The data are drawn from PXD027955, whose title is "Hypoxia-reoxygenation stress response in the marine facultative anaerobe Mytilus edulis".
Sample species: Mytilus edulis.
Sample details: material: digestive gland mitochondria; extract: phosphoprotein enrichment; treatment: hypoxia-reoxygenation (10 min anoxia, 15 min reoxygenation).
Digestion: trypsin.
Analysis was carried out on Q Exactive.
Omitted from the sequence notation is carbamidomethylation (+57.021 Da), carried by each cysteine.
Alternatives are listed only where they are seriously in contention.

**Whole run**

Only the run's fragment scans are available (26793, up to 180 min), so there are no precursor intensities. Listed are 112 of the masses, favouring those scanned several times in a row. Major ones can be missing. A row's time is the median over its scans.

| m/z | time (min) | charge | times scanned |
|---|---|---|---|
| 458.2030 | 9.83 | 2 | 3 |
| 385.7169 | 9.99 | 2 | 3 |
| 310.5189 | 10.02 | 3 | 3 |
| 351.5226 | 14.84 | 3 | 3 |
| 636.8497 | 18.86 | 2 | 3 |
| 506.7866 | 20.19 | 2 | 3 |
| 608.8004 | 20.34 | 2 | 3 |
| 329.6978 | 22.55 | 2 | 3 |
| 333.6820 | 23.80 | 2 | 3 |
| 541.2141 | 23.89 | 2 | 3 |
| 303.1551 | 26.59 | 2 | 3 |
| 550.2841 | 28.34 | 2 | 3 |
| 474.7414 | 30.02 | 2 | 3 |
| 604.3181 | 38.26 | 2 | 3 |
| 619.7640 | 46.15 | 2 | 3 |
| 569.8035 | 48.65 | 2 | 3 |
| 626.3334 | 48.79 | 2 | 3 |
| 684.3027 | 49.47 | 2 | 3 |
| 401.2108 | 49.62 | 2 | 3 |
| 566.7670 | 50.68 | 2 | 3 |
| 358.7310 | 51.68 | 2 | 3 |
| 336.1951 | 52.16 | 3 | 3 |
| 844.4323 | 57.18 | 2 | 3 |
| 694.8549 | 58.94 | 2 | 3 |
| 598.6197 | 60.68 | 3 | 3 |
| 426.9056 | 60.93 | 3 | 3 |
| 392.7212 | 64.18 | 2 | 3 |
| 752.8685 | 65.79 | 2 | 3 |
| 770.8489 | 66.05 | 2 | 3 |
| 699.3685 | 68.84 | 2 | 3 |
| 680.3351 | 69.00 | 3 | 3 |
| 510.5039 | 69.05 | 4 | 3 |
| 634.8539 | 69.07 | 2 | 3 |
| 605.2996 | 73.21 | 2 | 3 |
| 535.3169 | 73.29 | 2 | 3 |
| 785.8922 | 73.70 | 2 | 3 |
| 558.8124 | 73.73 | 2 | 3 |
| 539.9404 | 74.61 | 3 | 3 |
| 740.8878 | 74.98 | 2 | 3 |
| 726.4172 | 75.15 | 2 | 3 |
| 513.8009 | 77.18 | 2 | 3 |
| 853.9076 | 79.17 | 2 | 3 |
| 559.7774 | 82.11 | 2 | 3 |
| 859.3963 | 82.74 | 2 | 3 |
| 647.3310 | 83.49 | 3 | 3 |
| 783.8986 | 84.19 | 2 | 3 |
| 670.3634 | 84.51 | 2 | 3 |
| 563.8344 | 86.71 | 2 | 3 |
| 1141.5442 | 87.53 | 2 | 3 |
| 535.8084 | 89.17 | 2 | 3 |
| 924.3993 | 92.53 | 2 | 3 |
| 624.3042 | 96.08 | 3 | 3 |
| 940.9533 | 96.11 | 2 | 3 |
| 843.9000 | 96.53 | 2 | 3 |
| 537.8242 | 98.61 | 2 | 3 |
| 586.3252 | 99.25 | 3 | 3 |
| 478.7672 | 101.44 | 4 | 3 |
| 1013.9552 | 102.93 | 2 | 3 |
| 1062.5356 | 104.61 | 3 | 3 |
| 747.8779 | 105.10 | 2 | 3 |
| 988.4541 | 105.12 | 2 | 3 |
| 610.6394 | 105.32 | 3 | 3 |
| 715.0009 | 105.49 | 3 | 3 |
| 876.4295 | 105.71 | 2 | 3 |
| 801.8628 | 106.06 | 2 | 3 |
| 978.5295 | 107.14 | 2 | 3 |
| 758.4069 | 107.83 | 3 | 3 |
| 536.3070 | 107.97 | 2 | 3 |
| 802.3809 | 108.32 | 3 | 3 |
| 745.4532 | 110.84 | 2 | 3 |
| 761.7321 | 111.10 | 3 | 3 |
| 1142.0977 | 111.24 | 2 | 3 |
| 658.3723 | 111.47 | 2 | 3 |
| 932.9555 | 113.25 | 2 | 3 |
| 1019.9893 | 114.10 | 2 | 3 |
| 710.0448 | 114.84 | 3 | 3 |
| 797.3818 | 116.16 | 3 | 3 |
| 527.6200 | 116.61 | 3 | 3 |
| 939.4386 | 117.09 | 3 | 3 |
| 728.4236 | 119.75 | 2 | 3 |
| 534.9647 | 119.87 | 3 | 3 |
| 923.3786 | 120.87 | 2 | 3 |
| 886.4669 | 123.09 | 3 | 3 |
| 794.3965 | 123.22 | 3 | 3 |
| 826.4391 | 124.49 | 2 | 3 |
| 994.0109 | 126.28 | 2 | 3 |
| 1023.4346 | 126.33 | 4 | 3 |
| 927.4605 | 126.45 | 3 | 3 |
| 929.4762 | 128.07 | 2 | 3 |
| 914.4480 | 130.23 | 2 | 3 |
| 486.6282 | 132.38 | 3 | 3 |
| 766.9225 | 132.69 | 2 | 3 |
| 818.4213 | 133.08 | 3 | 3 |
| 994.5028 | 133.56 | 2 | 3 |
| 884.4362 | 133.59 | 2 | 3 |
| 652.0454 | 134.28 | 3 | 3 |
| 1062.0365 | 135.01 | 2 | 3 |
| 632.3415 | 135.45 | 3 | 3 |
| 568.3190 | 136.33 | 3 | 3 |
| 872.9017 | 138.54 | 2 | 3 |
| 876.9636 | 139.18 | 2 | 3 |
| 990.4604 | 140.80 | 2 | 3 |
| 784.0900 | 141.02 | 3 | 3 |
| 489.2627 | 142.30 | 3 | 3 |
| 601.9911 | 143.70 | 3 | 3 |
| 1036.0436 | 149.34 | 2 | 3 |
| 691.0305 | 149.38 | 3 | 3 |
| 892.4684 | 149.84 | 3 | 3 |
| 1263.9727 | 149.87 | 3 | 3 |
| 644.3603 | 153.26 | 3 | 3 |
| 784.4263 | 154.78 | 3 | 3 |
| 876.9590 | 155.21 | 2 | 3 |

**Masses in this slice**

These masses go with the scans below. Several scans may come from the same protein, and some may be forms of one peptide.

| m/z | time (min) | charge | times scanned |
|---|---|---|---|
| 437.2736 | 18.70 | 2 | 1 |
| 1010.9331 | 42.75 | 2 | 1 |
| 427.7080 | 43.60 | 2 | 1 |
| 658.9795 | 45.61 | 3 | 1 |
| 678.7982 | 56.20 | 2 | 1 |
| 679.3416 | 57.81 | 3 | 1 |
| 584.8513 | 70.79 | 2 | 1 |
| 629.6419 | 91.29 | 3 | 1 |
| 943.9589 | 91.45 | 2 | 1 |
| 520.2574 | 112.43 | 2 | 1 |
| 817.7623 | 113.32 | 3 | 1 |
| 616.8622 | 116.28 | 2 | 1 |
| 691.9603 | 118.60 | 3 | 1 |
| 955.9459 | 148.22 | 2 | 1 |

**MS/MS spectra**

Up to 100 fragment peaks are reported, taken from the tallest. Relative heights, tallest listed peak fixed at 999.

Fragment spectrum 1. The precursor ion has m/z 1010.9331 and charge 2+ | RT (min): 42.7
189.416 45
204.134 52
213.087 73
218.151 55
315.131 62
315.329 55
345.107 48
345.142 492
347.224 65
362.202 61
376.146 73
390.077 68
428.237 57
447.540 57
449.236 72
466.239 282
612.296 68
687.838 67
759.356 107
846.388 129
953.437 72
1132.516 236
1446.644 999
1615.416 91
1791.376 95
Likeliest peptide: unknown

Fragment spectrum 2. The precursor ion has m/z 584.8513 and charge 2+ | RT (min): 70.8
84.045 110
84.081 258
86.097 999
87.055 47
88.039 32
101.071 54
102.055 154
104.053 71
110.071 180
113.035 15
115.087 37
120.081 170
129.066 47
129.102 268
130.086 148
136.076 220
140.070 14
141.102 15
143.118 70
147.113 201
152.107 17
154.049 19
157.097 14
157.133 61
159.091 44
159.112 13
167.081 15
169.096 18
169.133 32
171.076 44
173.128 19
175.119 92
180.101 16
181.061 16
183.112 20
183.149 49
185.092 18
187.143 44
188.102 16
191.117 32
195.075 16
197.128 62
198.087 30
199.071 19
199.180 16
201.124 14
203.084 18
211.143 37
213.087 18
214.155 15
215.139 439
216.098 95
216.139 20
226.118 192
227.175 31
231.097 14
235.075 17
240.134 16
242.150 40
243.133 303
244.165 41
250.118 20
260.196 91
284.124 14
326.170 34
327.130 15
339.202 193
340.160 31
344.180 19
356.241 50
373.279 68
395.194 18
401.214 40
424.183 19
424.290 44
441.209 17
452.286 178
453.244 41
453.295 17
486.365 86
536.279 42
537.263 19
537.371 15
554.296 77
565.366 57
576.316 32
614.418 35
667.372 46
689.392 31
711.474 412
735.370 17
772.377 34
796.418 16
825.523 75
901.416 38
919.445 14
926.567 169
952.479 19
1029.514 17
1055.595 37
Likeliest peptide: LETNPQLIIK
Probability correct: 99%
Alternative assignments: none found
From: Hypoxia up-regulated protein 1 (MEDL_67483, A0A8S3VM98)
Annotated peaks:
84.045,E-H2O immonium
84.081,K-NH3 immonium
86.097,L/I immonium
87.055,N immonium
101.071,Q immonium
102.055,E immonium
129.102,y(1)-H2O
130.086,y(1)-NH3
147.113,y(1)
188.102,int(TN-CO)
198.087,int(TN-H2O)
199.180,int(LI-CO)
213.087,int(ET-H2O)
214.155,int(QL-CO)
215.139,a(2)
216.098,int(TN)
216.139,a(2) M+1
226.118,int(PQ)
227.175,int(LI)
231.097,int(ET)
242.150,int(QL)
243.133,b(2)
260.196,y(2)
326.170,b(3)-H2O
339.202,int(PQL)
340.160,int(NPQ)
344.180,b(3)
356.241,y(6)^2
373.279,y(3)
441.209,int(TNPQ)
452.286,int(PQLI)
453.244,int(NPQL)
486.365,y(4)
537.263,b(5)-H2O
565.366,int(PQLII)
614.418,y(5)
711.474,y(6)
796.418,b(7)
825.523,y(7)
926.567,y(8)

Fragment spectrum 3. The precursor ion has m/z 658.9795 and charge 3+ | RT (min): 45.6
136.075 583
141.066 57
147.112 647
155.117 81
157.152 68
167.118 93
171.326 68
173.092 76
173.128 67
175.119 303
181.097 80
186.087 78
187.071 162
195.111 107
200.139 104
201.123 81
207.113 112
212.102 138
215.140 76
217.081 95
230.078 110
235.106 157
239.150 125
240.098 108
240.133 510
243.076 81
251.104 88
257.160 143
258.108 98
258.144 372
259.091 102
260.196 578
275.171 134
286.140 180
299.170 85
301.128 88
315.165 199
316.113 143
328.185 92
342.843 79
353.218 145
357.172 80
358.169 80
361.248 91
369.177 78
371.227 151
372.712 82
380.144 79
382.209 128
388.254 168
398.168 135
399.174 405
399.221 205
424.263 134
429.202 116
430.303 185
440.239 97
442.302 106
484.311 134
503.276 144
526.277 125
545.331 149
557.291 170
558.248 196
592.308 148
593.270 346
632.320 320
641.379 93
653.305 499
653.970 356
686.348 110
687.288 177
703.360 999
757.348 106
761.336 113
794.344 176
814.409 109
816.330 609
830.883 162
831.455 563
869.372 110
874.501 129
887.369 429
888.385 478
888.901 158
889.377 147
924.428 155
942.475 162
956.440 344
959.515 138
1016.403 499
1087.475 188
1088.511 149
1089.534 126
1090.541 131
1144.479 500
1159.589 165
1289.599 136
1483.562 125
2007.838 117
Likeliest peptide: KADGGEEEAEQKAEDLQK
Probability correct: 99%
Alternative assignments: none found
From: TNNT3 (MEDL_60053, A0A8S3V1C3)
Annotated peaks:
147.112,y(1)
187.071,int(AD)
200.139,b(2)
230.078,int(DGG)
240.098,int(EQ-H2O)
257.160,y(2)-H2O
258.108,int(EQ)
258.144,y(2)-NH3
259.091,int(EE)
275.171,y(2)
315.165,b(3)
316.113,int(GEE)
357.172,int(DLQ)
371.227,y(3)-NH3
388.254,y(3)
429.202,b(5)
503.276,y(4)
558.248,b(6)
632.320,y(5)
653.305,prec-NH3^3
686.348,y(6)-NH3
687.288,b(7)
703.360,y(6)
794.344,b(15)^2
816.330,b(8)
830.883,y(15)^2
831.455,y(7)
869.372,b(9)-H2O
887.369,b(9)
888.385,y(16)^2
942.475,y(8)-NH3
959.515,y(8)
1016.403,b(10)
1144.479,b(11)
1159.589,y(10)

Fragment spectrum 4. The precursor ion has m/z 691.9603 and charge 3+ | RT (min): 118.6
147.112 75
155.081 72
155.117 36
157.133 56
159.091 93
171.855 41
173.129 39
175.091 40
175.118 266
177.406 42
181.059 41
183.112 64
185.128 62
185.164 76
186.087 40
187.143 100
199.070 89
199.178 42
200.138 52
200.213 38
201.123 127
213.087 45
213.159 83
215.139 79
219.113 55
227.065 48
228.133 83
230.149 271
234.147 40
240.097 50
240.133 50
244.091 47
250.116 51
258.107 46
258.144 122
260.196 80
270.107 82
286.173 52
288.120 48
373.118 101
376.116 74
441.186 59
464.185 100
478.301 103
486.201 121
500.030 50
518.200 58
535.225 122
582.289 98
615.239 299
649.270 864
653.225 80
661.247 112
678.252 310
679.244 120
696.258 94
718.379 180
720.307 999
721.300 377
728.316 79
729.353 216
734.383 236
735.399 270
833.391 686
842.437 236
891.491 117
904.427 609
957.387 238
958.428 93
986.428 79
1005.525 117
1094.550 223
Likeliest peptide: ESAMNYMEDVALANACER
Probability correct: 99%
Alternative assignments: none found
From: GLG1 (MEDL_68489, A0A8S3VRG4)
Annotated peaks:
157.133,int(AL-CO)
175.118,y(1)
185.128,int(AL)
186.087,int(AN)
199.070,b(2)-H2O
270.107,b(3)-H2O
288.120,b(3)
376.116,int(MED)
464.185,y(3)
518.200,y(4)-NH3
535.225,y(4)
649.270,y(5)
678.252,b(6)-H2O
696.258,b(6)
720.307,y(6)
833.391,y(7)
904.427,y(8)

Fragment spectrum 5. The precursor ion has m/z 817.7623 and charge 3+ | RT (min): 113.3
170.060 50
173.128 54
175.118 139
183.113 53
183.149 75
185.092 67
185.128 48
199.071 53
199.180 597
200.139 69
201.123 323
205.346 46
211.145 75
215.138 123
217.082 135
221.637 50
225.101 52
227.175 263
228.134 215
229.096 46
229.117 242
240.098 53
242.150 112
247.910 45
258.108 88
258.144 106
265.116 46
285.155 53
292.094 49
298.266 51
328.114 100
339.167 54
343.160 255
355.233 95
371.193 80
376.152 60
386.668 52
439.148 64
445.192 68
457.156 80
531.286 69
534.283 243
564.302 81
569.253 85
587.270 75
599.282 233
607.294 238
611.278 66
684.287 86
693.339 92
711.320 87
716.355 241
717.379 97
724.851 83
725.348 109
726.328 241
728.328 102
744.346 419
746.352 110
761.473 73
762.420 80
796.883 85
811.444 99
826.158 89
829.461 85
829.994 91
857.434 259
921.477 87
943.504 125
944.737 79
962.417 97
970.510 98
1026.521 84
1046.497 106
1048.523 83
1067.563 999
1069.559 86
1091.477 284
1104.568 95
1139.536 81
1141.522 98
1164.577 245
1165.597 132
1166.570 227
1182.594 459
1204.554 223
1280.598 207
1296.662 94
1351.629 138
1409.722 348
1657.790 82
Likeliest peptide: IIQESEIDINIDPILHTACQK isolated at M+1
Probability correct: 90%
Alternative assignments: none found
From: GLG1 (MEDL_68489, A0A8S3VRG4)
Annotated peaks:
199.180,a(2)
227.175,b(2)
258.144,y(2)-NH3
343.160,int(DIN)
355.233,b(3)
371.193,int(IQE)
445.192,int(SEID)
534.283,y(9)^2
607.294,y(5)
726.328,y(6)-H2O
744.346,y(6)
857.434,y(7)
970.510,y(8)
1048.523,y(18)^2
1067.563,y(9)
1164.577,y(10)-H2O
1182.594,y(10)
1409.722,y(12)

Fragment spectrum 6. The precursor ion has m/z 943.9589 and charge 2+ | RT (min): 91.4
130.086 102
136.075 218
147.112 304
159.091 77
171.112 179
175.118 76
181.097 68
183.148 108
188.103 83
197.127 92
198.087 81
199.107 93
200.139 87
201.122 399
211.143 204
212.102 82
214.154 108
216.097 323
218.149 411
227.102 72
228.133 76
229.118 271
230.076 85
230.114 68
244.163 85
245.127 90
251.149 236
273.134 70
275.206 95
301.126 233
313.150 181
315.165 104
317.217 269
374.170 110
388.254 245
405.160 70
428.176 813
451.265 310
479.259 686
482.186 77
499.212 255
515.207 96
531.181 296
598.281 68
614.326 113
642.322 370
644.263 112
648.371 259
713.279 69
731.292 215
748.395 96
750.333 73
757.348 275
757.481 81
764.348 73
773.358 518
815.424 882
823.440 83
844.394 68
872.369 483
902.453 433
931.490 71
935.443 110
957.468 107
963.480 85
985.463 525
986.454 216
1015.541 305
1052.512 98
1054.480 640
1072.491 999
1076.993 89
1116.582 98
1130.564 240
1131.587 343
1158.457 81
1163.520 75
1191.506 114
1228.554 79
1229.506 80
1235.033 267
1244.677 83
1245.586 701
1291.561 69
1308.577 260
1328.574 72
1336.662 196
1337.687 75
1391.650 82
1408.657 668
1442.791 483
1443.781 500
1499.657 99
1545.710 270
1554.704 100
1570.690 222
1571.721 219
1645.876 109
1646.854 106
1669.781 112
Likeliest peptide: DILHYDDLSPTNDAVAK
Probability correct: 99%
Alternative assignments: none found
From: Uncharacterized protein (MEDL_33274, A0A8S3SI03)
Annotated peaks:
130.086,y(1)-NH3
136.075,Y immonium
147.112,y(1)
171.112,int(AV)
181.097,int(PT-H2O)
188.103,int(TN-CO)
198.087,int(TN-H2O)
199.107,int(PT)
200.139,y(2)-H2O
201.122,a(2)
216.097,int(TN)
218.149,y(2)
229.118,b(2)
230.076,int(ND)
251.149,int(LH)
273.134,int(HY-CO)
301.126,int(HY)
313.150,int(PTN)
317.217,y(3)
388.254,y(4)
428.176,int(PTND)
451.265,a(4)
479.259,b(4)
499.212,int(PTNDA)
531.181,int(HYDD)
598.281,int(PTNDAV)
614.326,a(5)
642.322,b(5)
750.333,b(13)^2
757.348,b(6)
764.348,y(14)-H2O^2
773.358,y(14)^2
815.424,y(8)
872.369,b(7)
902.453,y(9)
935.443,prec-NH3^2
957.468,a(8)
985.463,b(8)
1015.541,y(10)
1054.480,b(9)-H2O
1072.491,b(9)
1130.564,y(11)
1228.554,y(12)-NH3
1245.586,y(12)
1408.657,y(13)
1499.657,b(13)
1545.710,y(14)
1570.690,b(14)
1669.781,b(15)

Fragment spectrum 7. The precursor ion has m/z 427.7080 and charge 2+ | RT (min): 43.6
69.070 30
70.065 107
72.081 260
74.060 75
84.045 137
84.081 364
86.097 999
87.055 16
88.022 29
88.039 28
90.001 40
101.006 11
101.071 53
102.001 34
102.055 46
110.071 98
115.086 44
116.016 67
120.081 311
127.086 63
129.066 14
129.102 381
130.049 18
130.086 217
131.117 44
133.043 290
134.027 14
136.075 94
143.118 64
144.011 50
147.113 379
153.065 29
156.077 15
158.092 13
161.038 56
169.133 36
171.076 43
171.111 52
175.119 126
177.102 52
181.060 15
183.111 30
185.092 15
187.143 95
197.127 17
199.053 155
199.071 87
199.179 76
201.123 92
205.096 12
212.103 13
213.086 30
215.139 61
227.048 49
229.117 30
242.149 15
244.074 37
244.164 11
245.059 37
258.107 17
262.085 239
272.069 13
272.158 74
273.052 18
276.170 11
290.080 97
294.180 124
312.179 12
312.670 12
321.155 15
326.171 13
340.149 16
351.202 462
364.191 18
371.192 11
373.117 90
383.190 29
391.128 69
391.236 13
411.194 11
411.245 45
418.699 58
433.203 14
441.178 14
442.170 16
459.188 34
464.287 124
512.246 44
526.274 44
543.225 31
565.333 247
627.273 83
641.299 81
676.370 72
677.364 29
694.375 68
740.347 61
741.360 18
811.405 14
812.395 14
Likeliest peptide: CETIGFK
Probability correct: 99%
Alternative assignments: none found
From: Uncharacterized protein (MEDL_33274, A0A8S3SI03)
Annotated peaks:
74.060,T immonium
84.045,E-H2O immonium
84.081,K-NH3 immonium
86.097,L/I immonium
102.055,E immonium
120.081,F immonium
129.102,y(1)-H2O
130.086,y(1)-NH3
133.043,a(1)
143.118,int(IG-CO)
147.113,y(1)
171.111,int(IG)
177.102,int(GF-CO)
187.143,int(TI-CO)
197.127,int(TI-H2O)
205.096,int(GF)
215.139,int(TI)
262.085,a(2)
272.069,b(2)-H2O
272.158,int(TIG)
276.170,y(2)-H2O
290.080,b(2)
294.180,y(2)
351.202,y(3)
373.117,b(3)-H2O
391.128,b(3)
418.699,prec-H2O^2
464.287,y(4)
543.225,b(5)-H2O
565.333,y(5)
676.370,y(6)-H2O
694.375,y(6)

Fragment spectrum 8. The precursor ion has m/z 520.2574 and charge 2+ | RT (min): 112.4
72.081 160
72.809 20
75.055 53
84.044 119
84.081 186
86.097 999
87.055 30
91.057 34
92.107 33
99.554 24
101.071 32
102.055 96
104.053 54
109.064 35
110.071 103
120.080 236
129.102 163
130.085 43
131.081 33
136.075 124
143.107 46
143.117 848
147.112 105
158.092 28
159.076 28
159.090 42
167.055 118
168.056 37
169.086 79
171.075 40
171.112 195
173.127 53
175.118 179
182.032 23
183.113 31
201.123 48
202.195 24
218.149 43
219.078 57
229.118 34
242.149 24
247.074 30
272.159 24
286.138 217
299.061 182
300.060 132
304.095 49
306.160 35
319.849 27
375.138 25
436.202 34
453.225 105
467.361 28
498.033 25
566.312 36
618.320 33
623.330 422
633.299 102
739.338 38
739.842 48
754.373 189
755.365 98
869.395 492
Likeliest peptide: GIDMGLFMR
Probability correct: 99%
Alternative assignments: none found
From: Uncharacterized protein (MEDL_33274, A0A8S3SI03)
Annotated peaks:
86.097,L/I immonium
104.053,M immonium
120.080,F immonium
143.117,a(2)
158.092,y(1)-NH3
171.112,b(2)
175.118,y(1)
201.123,int(ID-CO)
219.078,int(DM-CO)
229.118,int(ID)
247.074,int(DM)
286.138,b(3)
304.095,int(DMG)
306.160,y(2)
436.202,y(3)-NH3
453.225,y(3)
566.312,y(4)
623.330,y(5)
754.373,y(6)
869.395,y(7)

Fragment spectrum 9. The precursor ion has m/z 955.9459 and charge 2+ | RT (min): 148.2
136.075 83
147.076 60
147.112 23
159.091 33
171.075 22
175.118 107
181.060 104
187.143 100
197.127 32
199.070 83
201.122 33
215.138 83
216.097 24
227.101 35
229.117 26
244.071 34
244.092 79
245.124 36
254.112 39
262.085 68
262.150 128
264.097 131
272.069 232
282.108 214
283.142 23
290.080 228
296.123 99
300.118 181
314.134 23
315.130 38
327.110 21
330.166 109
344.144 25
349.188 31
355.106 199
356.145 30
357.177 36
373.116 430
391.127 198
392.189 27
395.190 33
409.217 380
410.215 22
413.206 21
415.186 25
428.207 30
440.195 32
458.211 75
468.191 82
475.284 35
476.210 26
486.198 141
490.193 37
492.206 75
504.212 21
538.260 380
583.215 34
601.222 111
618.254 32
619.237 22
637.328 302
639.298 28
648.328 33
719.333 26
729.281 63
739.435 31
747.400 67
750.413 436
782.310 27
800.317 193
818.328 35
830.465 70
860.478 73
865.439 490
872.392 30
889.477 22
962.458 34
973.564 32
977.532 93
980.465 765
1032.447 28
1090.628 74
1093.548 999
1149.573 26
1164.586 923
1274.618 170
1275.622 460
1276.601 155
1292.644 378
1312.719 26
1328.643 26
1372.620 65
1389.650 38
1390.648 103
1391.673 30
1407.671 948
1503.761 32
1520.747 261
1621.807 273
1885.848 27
Likeliest peptide: ECTLDQALDDIVEFSR
Probability correct: 99%
Alternative assignments: none found
From: Uncharacterized protein (MEDL_33274, A0A8S3SI03)
Annotated peaks:
175.118,y(1)
187.143,int(TL-CO)
197.127,int(TL-H2O)
201.122,int(LD-CO)
215.138,int(TL)
216.097,int(DQ-CO)
229.117,int(LD)
244.092,int(DQ)
245.124,y(2)-NH3
262.085,a(2)
262.150,y(2)
272.069,b(2)-H2O
290.080,b(2)
315.130,int(DQA)
330.166,int(TLD)
344.144,int(LDD)
357.177,int(LDQ)
373.116,b(3)-H2O
391.127,b(3)
392.189,y(3)-NH3
409.217,y(3)
486.198,b(4)-H2O
490.193,int(CTLD)
504.212,b(4)
538.260,y(4)
601.222,b(5)-H2O
619.237,b(5)
637.328,y(5)
729.281,b(6)-H2O
750.413,y(6)
800.317,b(7)-H2O
818.328,b(7)
865.439,y(7)
962.458,y(8)-H2O
980.465,y(8)
1093.548,y(9)
1164.586,y(10)
1275.622,y(11)-NH3
1292.644,y(11)
1389.650,y(12)-H2O
1390.648,y(12)-NH3
1407.671,y(12)
1520.747,y(13)
1621.807,y(14)

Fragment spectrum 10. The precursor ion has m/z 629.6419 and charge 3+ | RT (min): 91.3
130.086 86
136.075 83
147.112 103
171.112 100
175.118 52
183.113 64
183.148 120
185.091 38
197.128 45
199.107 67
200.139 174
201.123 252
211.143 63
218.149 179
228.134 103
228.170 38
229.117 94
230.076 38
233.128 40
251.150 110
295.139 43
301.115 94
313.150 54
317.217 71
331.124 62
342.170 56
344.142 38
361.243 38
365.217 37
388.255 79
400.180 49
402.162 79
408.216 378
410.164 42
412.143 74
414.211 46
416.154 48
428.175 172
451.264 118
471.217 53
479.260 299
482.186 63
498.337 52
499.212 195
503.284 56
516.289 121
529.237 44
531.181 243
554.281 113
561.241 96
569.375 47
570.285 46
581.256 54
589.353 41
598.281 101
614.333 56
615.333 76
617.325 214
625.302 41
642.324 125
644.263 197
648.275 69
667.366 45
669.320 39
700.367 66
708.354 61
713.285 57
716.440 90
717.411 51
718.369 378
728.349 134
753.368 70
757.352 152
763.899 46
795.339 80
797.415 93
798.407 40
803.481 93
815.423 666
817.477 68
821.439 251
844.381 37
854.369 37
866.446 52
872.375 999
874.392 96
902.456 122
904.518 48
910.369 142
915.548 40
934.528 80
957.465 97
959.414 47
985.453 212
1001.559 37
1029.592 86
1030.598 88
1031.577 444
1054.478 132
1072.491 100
The same neutral mass as scan 6, in a different charge state and at about the same time. Recurring here: that scan's b(8), b(9), y(1), y(2), y(3), y(4), y(8) and y(9).
Likeliest peptide: DILHYDDLSPTNDAVAK
Probability correct: 99%
Alternative assignments: none found
From: Uncharacterized protein (MEDL_33274, A0A8S3SI03)
Annotated peaks:
130.086,y(1)-NH3
136.075,Y immonium
147.112,y(1)
171.112,int(AV)
185.091,int(SP)
199.107,int(PT)
200.139,y(2)-H2O
201.123,a(2)
218.149,y(2)
229.117,b(2)
230.076,int(ND)
251.150,int(LH)
295.139,int(PTN-H2O)
301.115,int(NDA)
313.150,int(PTN)
317.217,y(3)
331.124,int(TND)
344.142,int(DDL)
388.255,y(4)
400.180,int(SPTN)
402.162,int(TNDA)
408.216,y(8)^2
414.211,int(LHY)
416.154,int(HYD)
428.175,int(PTND)
451.264,a(4)
479.260,b(4)
499.212,int(PTNDA)
503.284,y(5)
529.237,int(LHYD)
531.181,int(HYDD)
598.281,int(PTNDAV)
617.325,y(6)
642.324,b(5)
700.367,y(7)-H2O
718.369,y(7)
757.352,b(6)
797.415,y(8)-H2O
815.423,y(8)
844.381,a(7)
854.369,b(7)-H2O
872.375,b(7)
902.456,y(9)
957.465,a(8)
985.453,b(8)
1054.478,b(9)-H2O
1072.491,b(9)

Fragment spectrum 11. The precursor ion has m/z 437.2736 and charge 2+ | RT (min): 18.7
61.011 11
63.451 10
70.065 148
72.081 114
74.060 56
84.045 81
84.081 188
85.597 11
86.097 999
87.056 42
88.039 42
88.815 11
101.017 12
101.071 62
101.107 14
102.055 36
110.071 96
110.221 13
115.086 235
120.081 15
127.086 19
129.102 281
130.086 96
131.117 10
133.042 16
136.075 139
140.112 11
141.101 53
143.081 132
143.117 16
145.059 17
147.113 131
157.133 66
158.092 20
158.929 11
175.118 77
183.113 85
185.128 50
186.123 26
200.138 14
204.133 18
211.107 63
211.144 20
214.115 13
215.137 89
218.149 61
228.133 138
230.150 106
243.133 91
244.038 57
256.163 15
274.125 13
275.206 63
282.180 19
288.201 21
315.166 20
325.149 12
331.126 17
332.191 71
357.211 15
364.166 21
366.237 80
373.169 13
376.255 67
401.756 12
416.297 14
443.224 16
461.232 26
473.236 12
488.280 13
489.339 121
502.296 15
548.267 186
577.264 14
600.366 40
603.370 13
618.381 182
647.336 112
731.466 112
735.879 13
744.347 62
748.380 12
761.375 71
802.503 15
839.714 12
Likeliest peptide: AALEITKK
Probability correct: 99%
Alternative assignments: none found
From: Tim44-like domain-containing protein (MEDL_37127, A0A8S3SUG1)
Annotated peaks:
74.060,T immonium
84.045,E-H2O immonium
84.081,K-NH3 immonium
86.097,L/I immonium
101.107,K immonium
102.055,E immonium
115.086,a(2)
129.102,y(1)-H2O
130.086,y(1)-NH3
143.081,b(2)
147.113,y(1)
157.133,int(AL-CO)
185.128,int(AL)
215.137,int(IT)
230.150,int(TK)
243.133,int(LE)
256.163,b(3)
275.206,y(2)
366.237,y(6)^2
376.255,y(3)
401.756,y(7)^2
489.339,y(4)
600.366,y(5)-H2O
618.381,y(5)
731.466,y(6)
802.503,y(7)

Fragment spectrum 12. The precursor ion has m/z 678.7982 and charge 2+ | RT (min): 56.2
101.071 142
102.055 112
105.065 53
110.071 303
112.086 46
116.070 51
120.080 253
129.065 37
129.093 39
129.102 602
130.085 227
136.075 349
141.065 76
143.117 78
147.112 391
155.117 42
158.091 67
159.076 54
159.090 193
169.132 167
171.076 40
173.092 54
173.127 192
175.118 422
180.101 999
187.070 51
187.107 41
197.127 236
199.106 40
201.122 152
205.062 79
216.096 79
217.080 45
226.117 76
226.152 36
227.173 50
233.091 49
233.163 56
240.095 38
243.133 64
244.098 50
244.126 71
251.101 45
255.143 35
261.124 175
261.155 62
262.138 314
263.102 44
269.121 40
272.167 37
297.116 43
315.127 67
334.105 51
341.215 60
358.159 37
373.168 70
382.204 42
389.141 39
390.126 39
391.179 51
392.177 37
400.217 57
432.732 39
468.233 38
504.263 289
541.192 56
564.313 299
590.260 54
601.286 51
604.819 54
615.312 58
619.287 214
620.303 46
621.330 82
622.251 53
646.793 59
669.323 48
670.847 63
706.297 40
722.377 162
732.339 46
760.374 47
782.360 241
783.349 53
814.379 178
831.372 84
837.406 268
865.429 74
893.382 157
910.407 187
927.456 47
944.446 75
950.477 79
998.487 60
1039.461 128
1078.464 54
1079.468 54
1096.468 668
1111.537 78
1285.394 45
Likeliest peptide: LM[Oxidation]GEQYDLEDK
Probability correct: 90%
Alternative assignments: none found
From: TNNT3 (MEDL_60053, A0A8S3V1C3)
Annotated peaks:
101.071,Q immonium
102.055,E immonium
129.102,y(1)-H2O
130.085,y(1)-NH3
136.075,Y immonium
147.112,y(1)
197.127,b(2)-CH4SO
244.126,y(2)-H2O
261.124,b(2)
262.138,y(2)
297.116,int(GEQ-H2O)
315.127,int(GEQ)
334.105,int(M[Oxidation]GE)
358.159,int(DLE)
373.168,y(3)-H2O
391.179,y(3)
392.177,int(YDL)
504.263,y(4)
590.260,y(10)-CH4SO^2
619.287,y(5)
622.251,y(10)^2
893.382,y(7)-NH3
910.407,y(7)
1039.461,y(8)
1078.464,y(9)-H2O
1079.468,y(9)-H2O M+1
1096.468,y(9)

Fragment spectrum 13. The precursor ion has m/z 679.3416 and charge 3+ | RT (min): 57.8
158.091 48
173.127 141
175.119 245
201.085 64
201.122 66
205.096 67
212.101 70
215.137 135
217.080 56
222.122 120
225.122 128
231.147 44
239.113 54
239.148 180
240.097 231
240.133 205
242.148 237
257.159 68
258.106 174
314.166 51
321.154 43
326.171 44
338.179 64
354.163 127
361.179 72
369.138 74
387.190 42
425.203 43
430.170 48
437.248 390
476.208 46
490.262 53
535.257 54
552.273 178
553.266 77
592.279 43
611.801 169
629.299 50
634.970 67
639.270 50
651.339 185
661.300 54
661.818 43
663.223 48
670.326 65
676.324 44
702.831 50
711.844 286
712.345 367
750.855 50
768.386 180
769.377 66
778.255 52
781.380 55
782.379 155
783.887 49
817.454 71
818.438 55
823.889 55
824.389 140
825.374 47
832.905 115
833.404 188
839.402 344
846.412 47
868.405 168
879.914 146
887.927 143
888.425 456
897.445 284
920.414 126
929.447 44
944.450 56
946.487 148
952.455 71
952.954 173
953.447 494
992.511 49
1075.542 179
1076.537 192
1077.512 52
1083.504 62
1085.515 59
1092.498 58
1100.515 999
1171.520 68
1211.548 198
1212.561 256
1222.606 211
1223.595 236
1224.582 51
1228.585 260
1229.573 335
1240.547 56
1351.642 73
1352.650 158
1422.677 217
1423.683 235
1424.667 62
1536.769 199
Likeliest peptide: IQQEIAEFEEQRKEEK isolated at M+2
Probability correct: 95%
Alternative assignments: none found
From: TNNT3 (MEDL_60053, A0A8S3V1C3)
Annotated peaks:
225.122,b(2)-NH3
242.148,b(2)
387.190,y(3)-H2O
611.801,y(9)^2
676.324,y(10)^2
702.831,y(11)-H2O^2
711.844,y(11)^2
712.345,y(11)^2 M+1
768.386,y(12)^2
817.454,y(6)
823.889,y(13)-H2O^2
824.389,y(13)-NH3^2
832.905,y(13)^2
833.404,y(13)^2 M+1
887.927,y(14)-H2O^2
888.425,y(14)-NH3^2
944.450,b(15)^2
946.487,y(7)
952.455,y(15)-NH3^2
952.954,y(15)-NH3^2 M+1
1075.542,y(8)
1076.537,y(8) M+1
1222.606,y(9)
1351.642,y(10)
1352.650,y(10) M+1
1422.677,y(11)
1423.683,y(11) M+1

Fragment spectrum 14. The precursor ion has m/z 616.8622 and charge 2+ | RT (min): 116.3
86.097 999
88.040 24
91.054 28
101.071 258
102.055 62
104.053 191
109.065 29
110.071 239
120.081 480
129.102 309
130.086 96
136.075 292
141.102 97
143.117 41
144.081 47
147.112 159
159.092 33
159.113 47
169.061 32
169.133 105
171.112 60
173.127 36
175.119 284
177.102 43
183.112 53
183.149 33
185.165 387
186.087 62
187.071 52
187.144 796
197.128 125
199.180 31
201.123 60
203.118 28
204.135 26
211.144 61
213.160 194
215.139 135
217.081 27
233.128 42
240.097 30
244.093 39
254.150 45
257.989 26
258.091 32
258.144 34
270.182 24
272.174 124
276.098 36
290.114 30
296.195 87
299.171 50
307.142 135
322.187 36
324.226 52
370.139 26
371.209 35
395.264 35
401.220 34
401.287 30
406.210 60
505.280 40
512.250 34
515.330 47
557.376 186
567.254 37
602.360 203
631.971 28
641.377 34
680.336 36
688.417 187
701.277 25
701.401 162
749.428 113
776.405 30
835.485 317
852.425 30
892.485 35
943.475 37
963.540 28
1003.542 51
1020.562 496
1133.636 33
Likeliest peptide: VLGQFMGVLLR
Probability correct: 99%
Alternative assignments: none found
From: CCKAR (MEDL_14329, A0A8S3QRF8)
Annotated peaks:
86.097,L/I immonium
101.071,Q immonium
104.053,M immonium
120.081,F immonium
143.117,int(LG-CO)
171.112,int(LG)
175.119,y(1)
185.165,a(2)
186.087,int(GQ)
213.160,b(2)
270.182,b(3)
299.171,int(LGQ)
401.220,int(MGVL)
401.287,y(3)
557.376,y(5)
688.417,y(6)
835.485,y(7)
963.540,y(8)
1003.542,y(9)-NH3
1020.562,y(9)

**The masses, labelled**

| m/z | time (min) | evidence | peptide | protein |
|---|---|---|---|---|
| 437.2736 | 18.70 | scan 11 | AALEITKK | Tim44-like domain-containing protein (A0A8S3SUG1) |
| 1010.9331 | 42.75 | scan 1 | unknown | - |
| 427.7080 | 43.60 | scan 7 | CETIGFK | Uncharacterized protein (A0A8S3SI03) |
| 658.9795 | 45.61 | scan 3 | KADGGEEEAEQKAEDLQK | TNNT3 (A0A8S3V1C3) |
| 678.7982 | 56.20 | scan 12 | LM[Oxidation]GEQYDLEDK | TNNT3 (A0A8S3V1C3) |
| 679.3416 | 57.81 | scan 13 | IQQEIAEFEEQRKEEK isolated at M+2 | TNNT3 (A0A8S3V1C3) |
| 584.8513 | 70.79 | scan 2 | LETNPQLIIK | Hypoxia up-regulated protein 1 (A0A8S3VM98) |
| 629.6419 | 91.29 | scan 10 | DILHYDDLSPTNDAVAK | Uncharacterized protein (A0A8S3SI03) |
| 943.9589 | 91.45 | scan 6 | DILHYDDLSPTNDAVAK | Uncharacterized protein (A0A8S3SI03) |
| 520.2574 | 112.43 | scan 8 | GIDMGLFMR | Uncharacterized protein (A0A8S3SI03) |
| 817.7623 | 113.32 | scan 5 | IIQESEIDINIDPILHTACQK isolated at M+1 | GLG1 (A0A8S3VRG4) |
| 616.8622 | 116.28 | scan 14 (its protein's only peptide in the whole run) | VLGQFMGVLLR | CCKAR (A0A8S3QRF8) (rests on one peptide) |
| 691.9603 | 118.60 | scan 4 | ESAMNYMEDVALANACER | GLG1 (A0A8S3VRG4) |
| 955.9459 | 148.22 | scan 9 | ECTLDQALDDIVEFSR | Uncharacterized protein (A0A8S3SI03) |

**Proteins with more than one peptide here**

- Scans 3, 12 and 13: 3 peptides of TNNT3 (MEDL_60053, A0A8S3V1C3). These scans cover residues 30-45, 130-147 and 191-201 of its 236 residues.
- Scans 4 and 5: 2 peptides of GLG1 (MEDL_68489, A0A8S3VRG4). These scans cover residues 51-68 and 130-150 of its 256 residues.
- Scans 6, 7, 8, 9 and 10: 4 peptides of Uncharacterized protein (MEDL_33274, A0A8S3SI03). These scans cover residues 36-42, 51-66 and 113-138 of its 150 residues.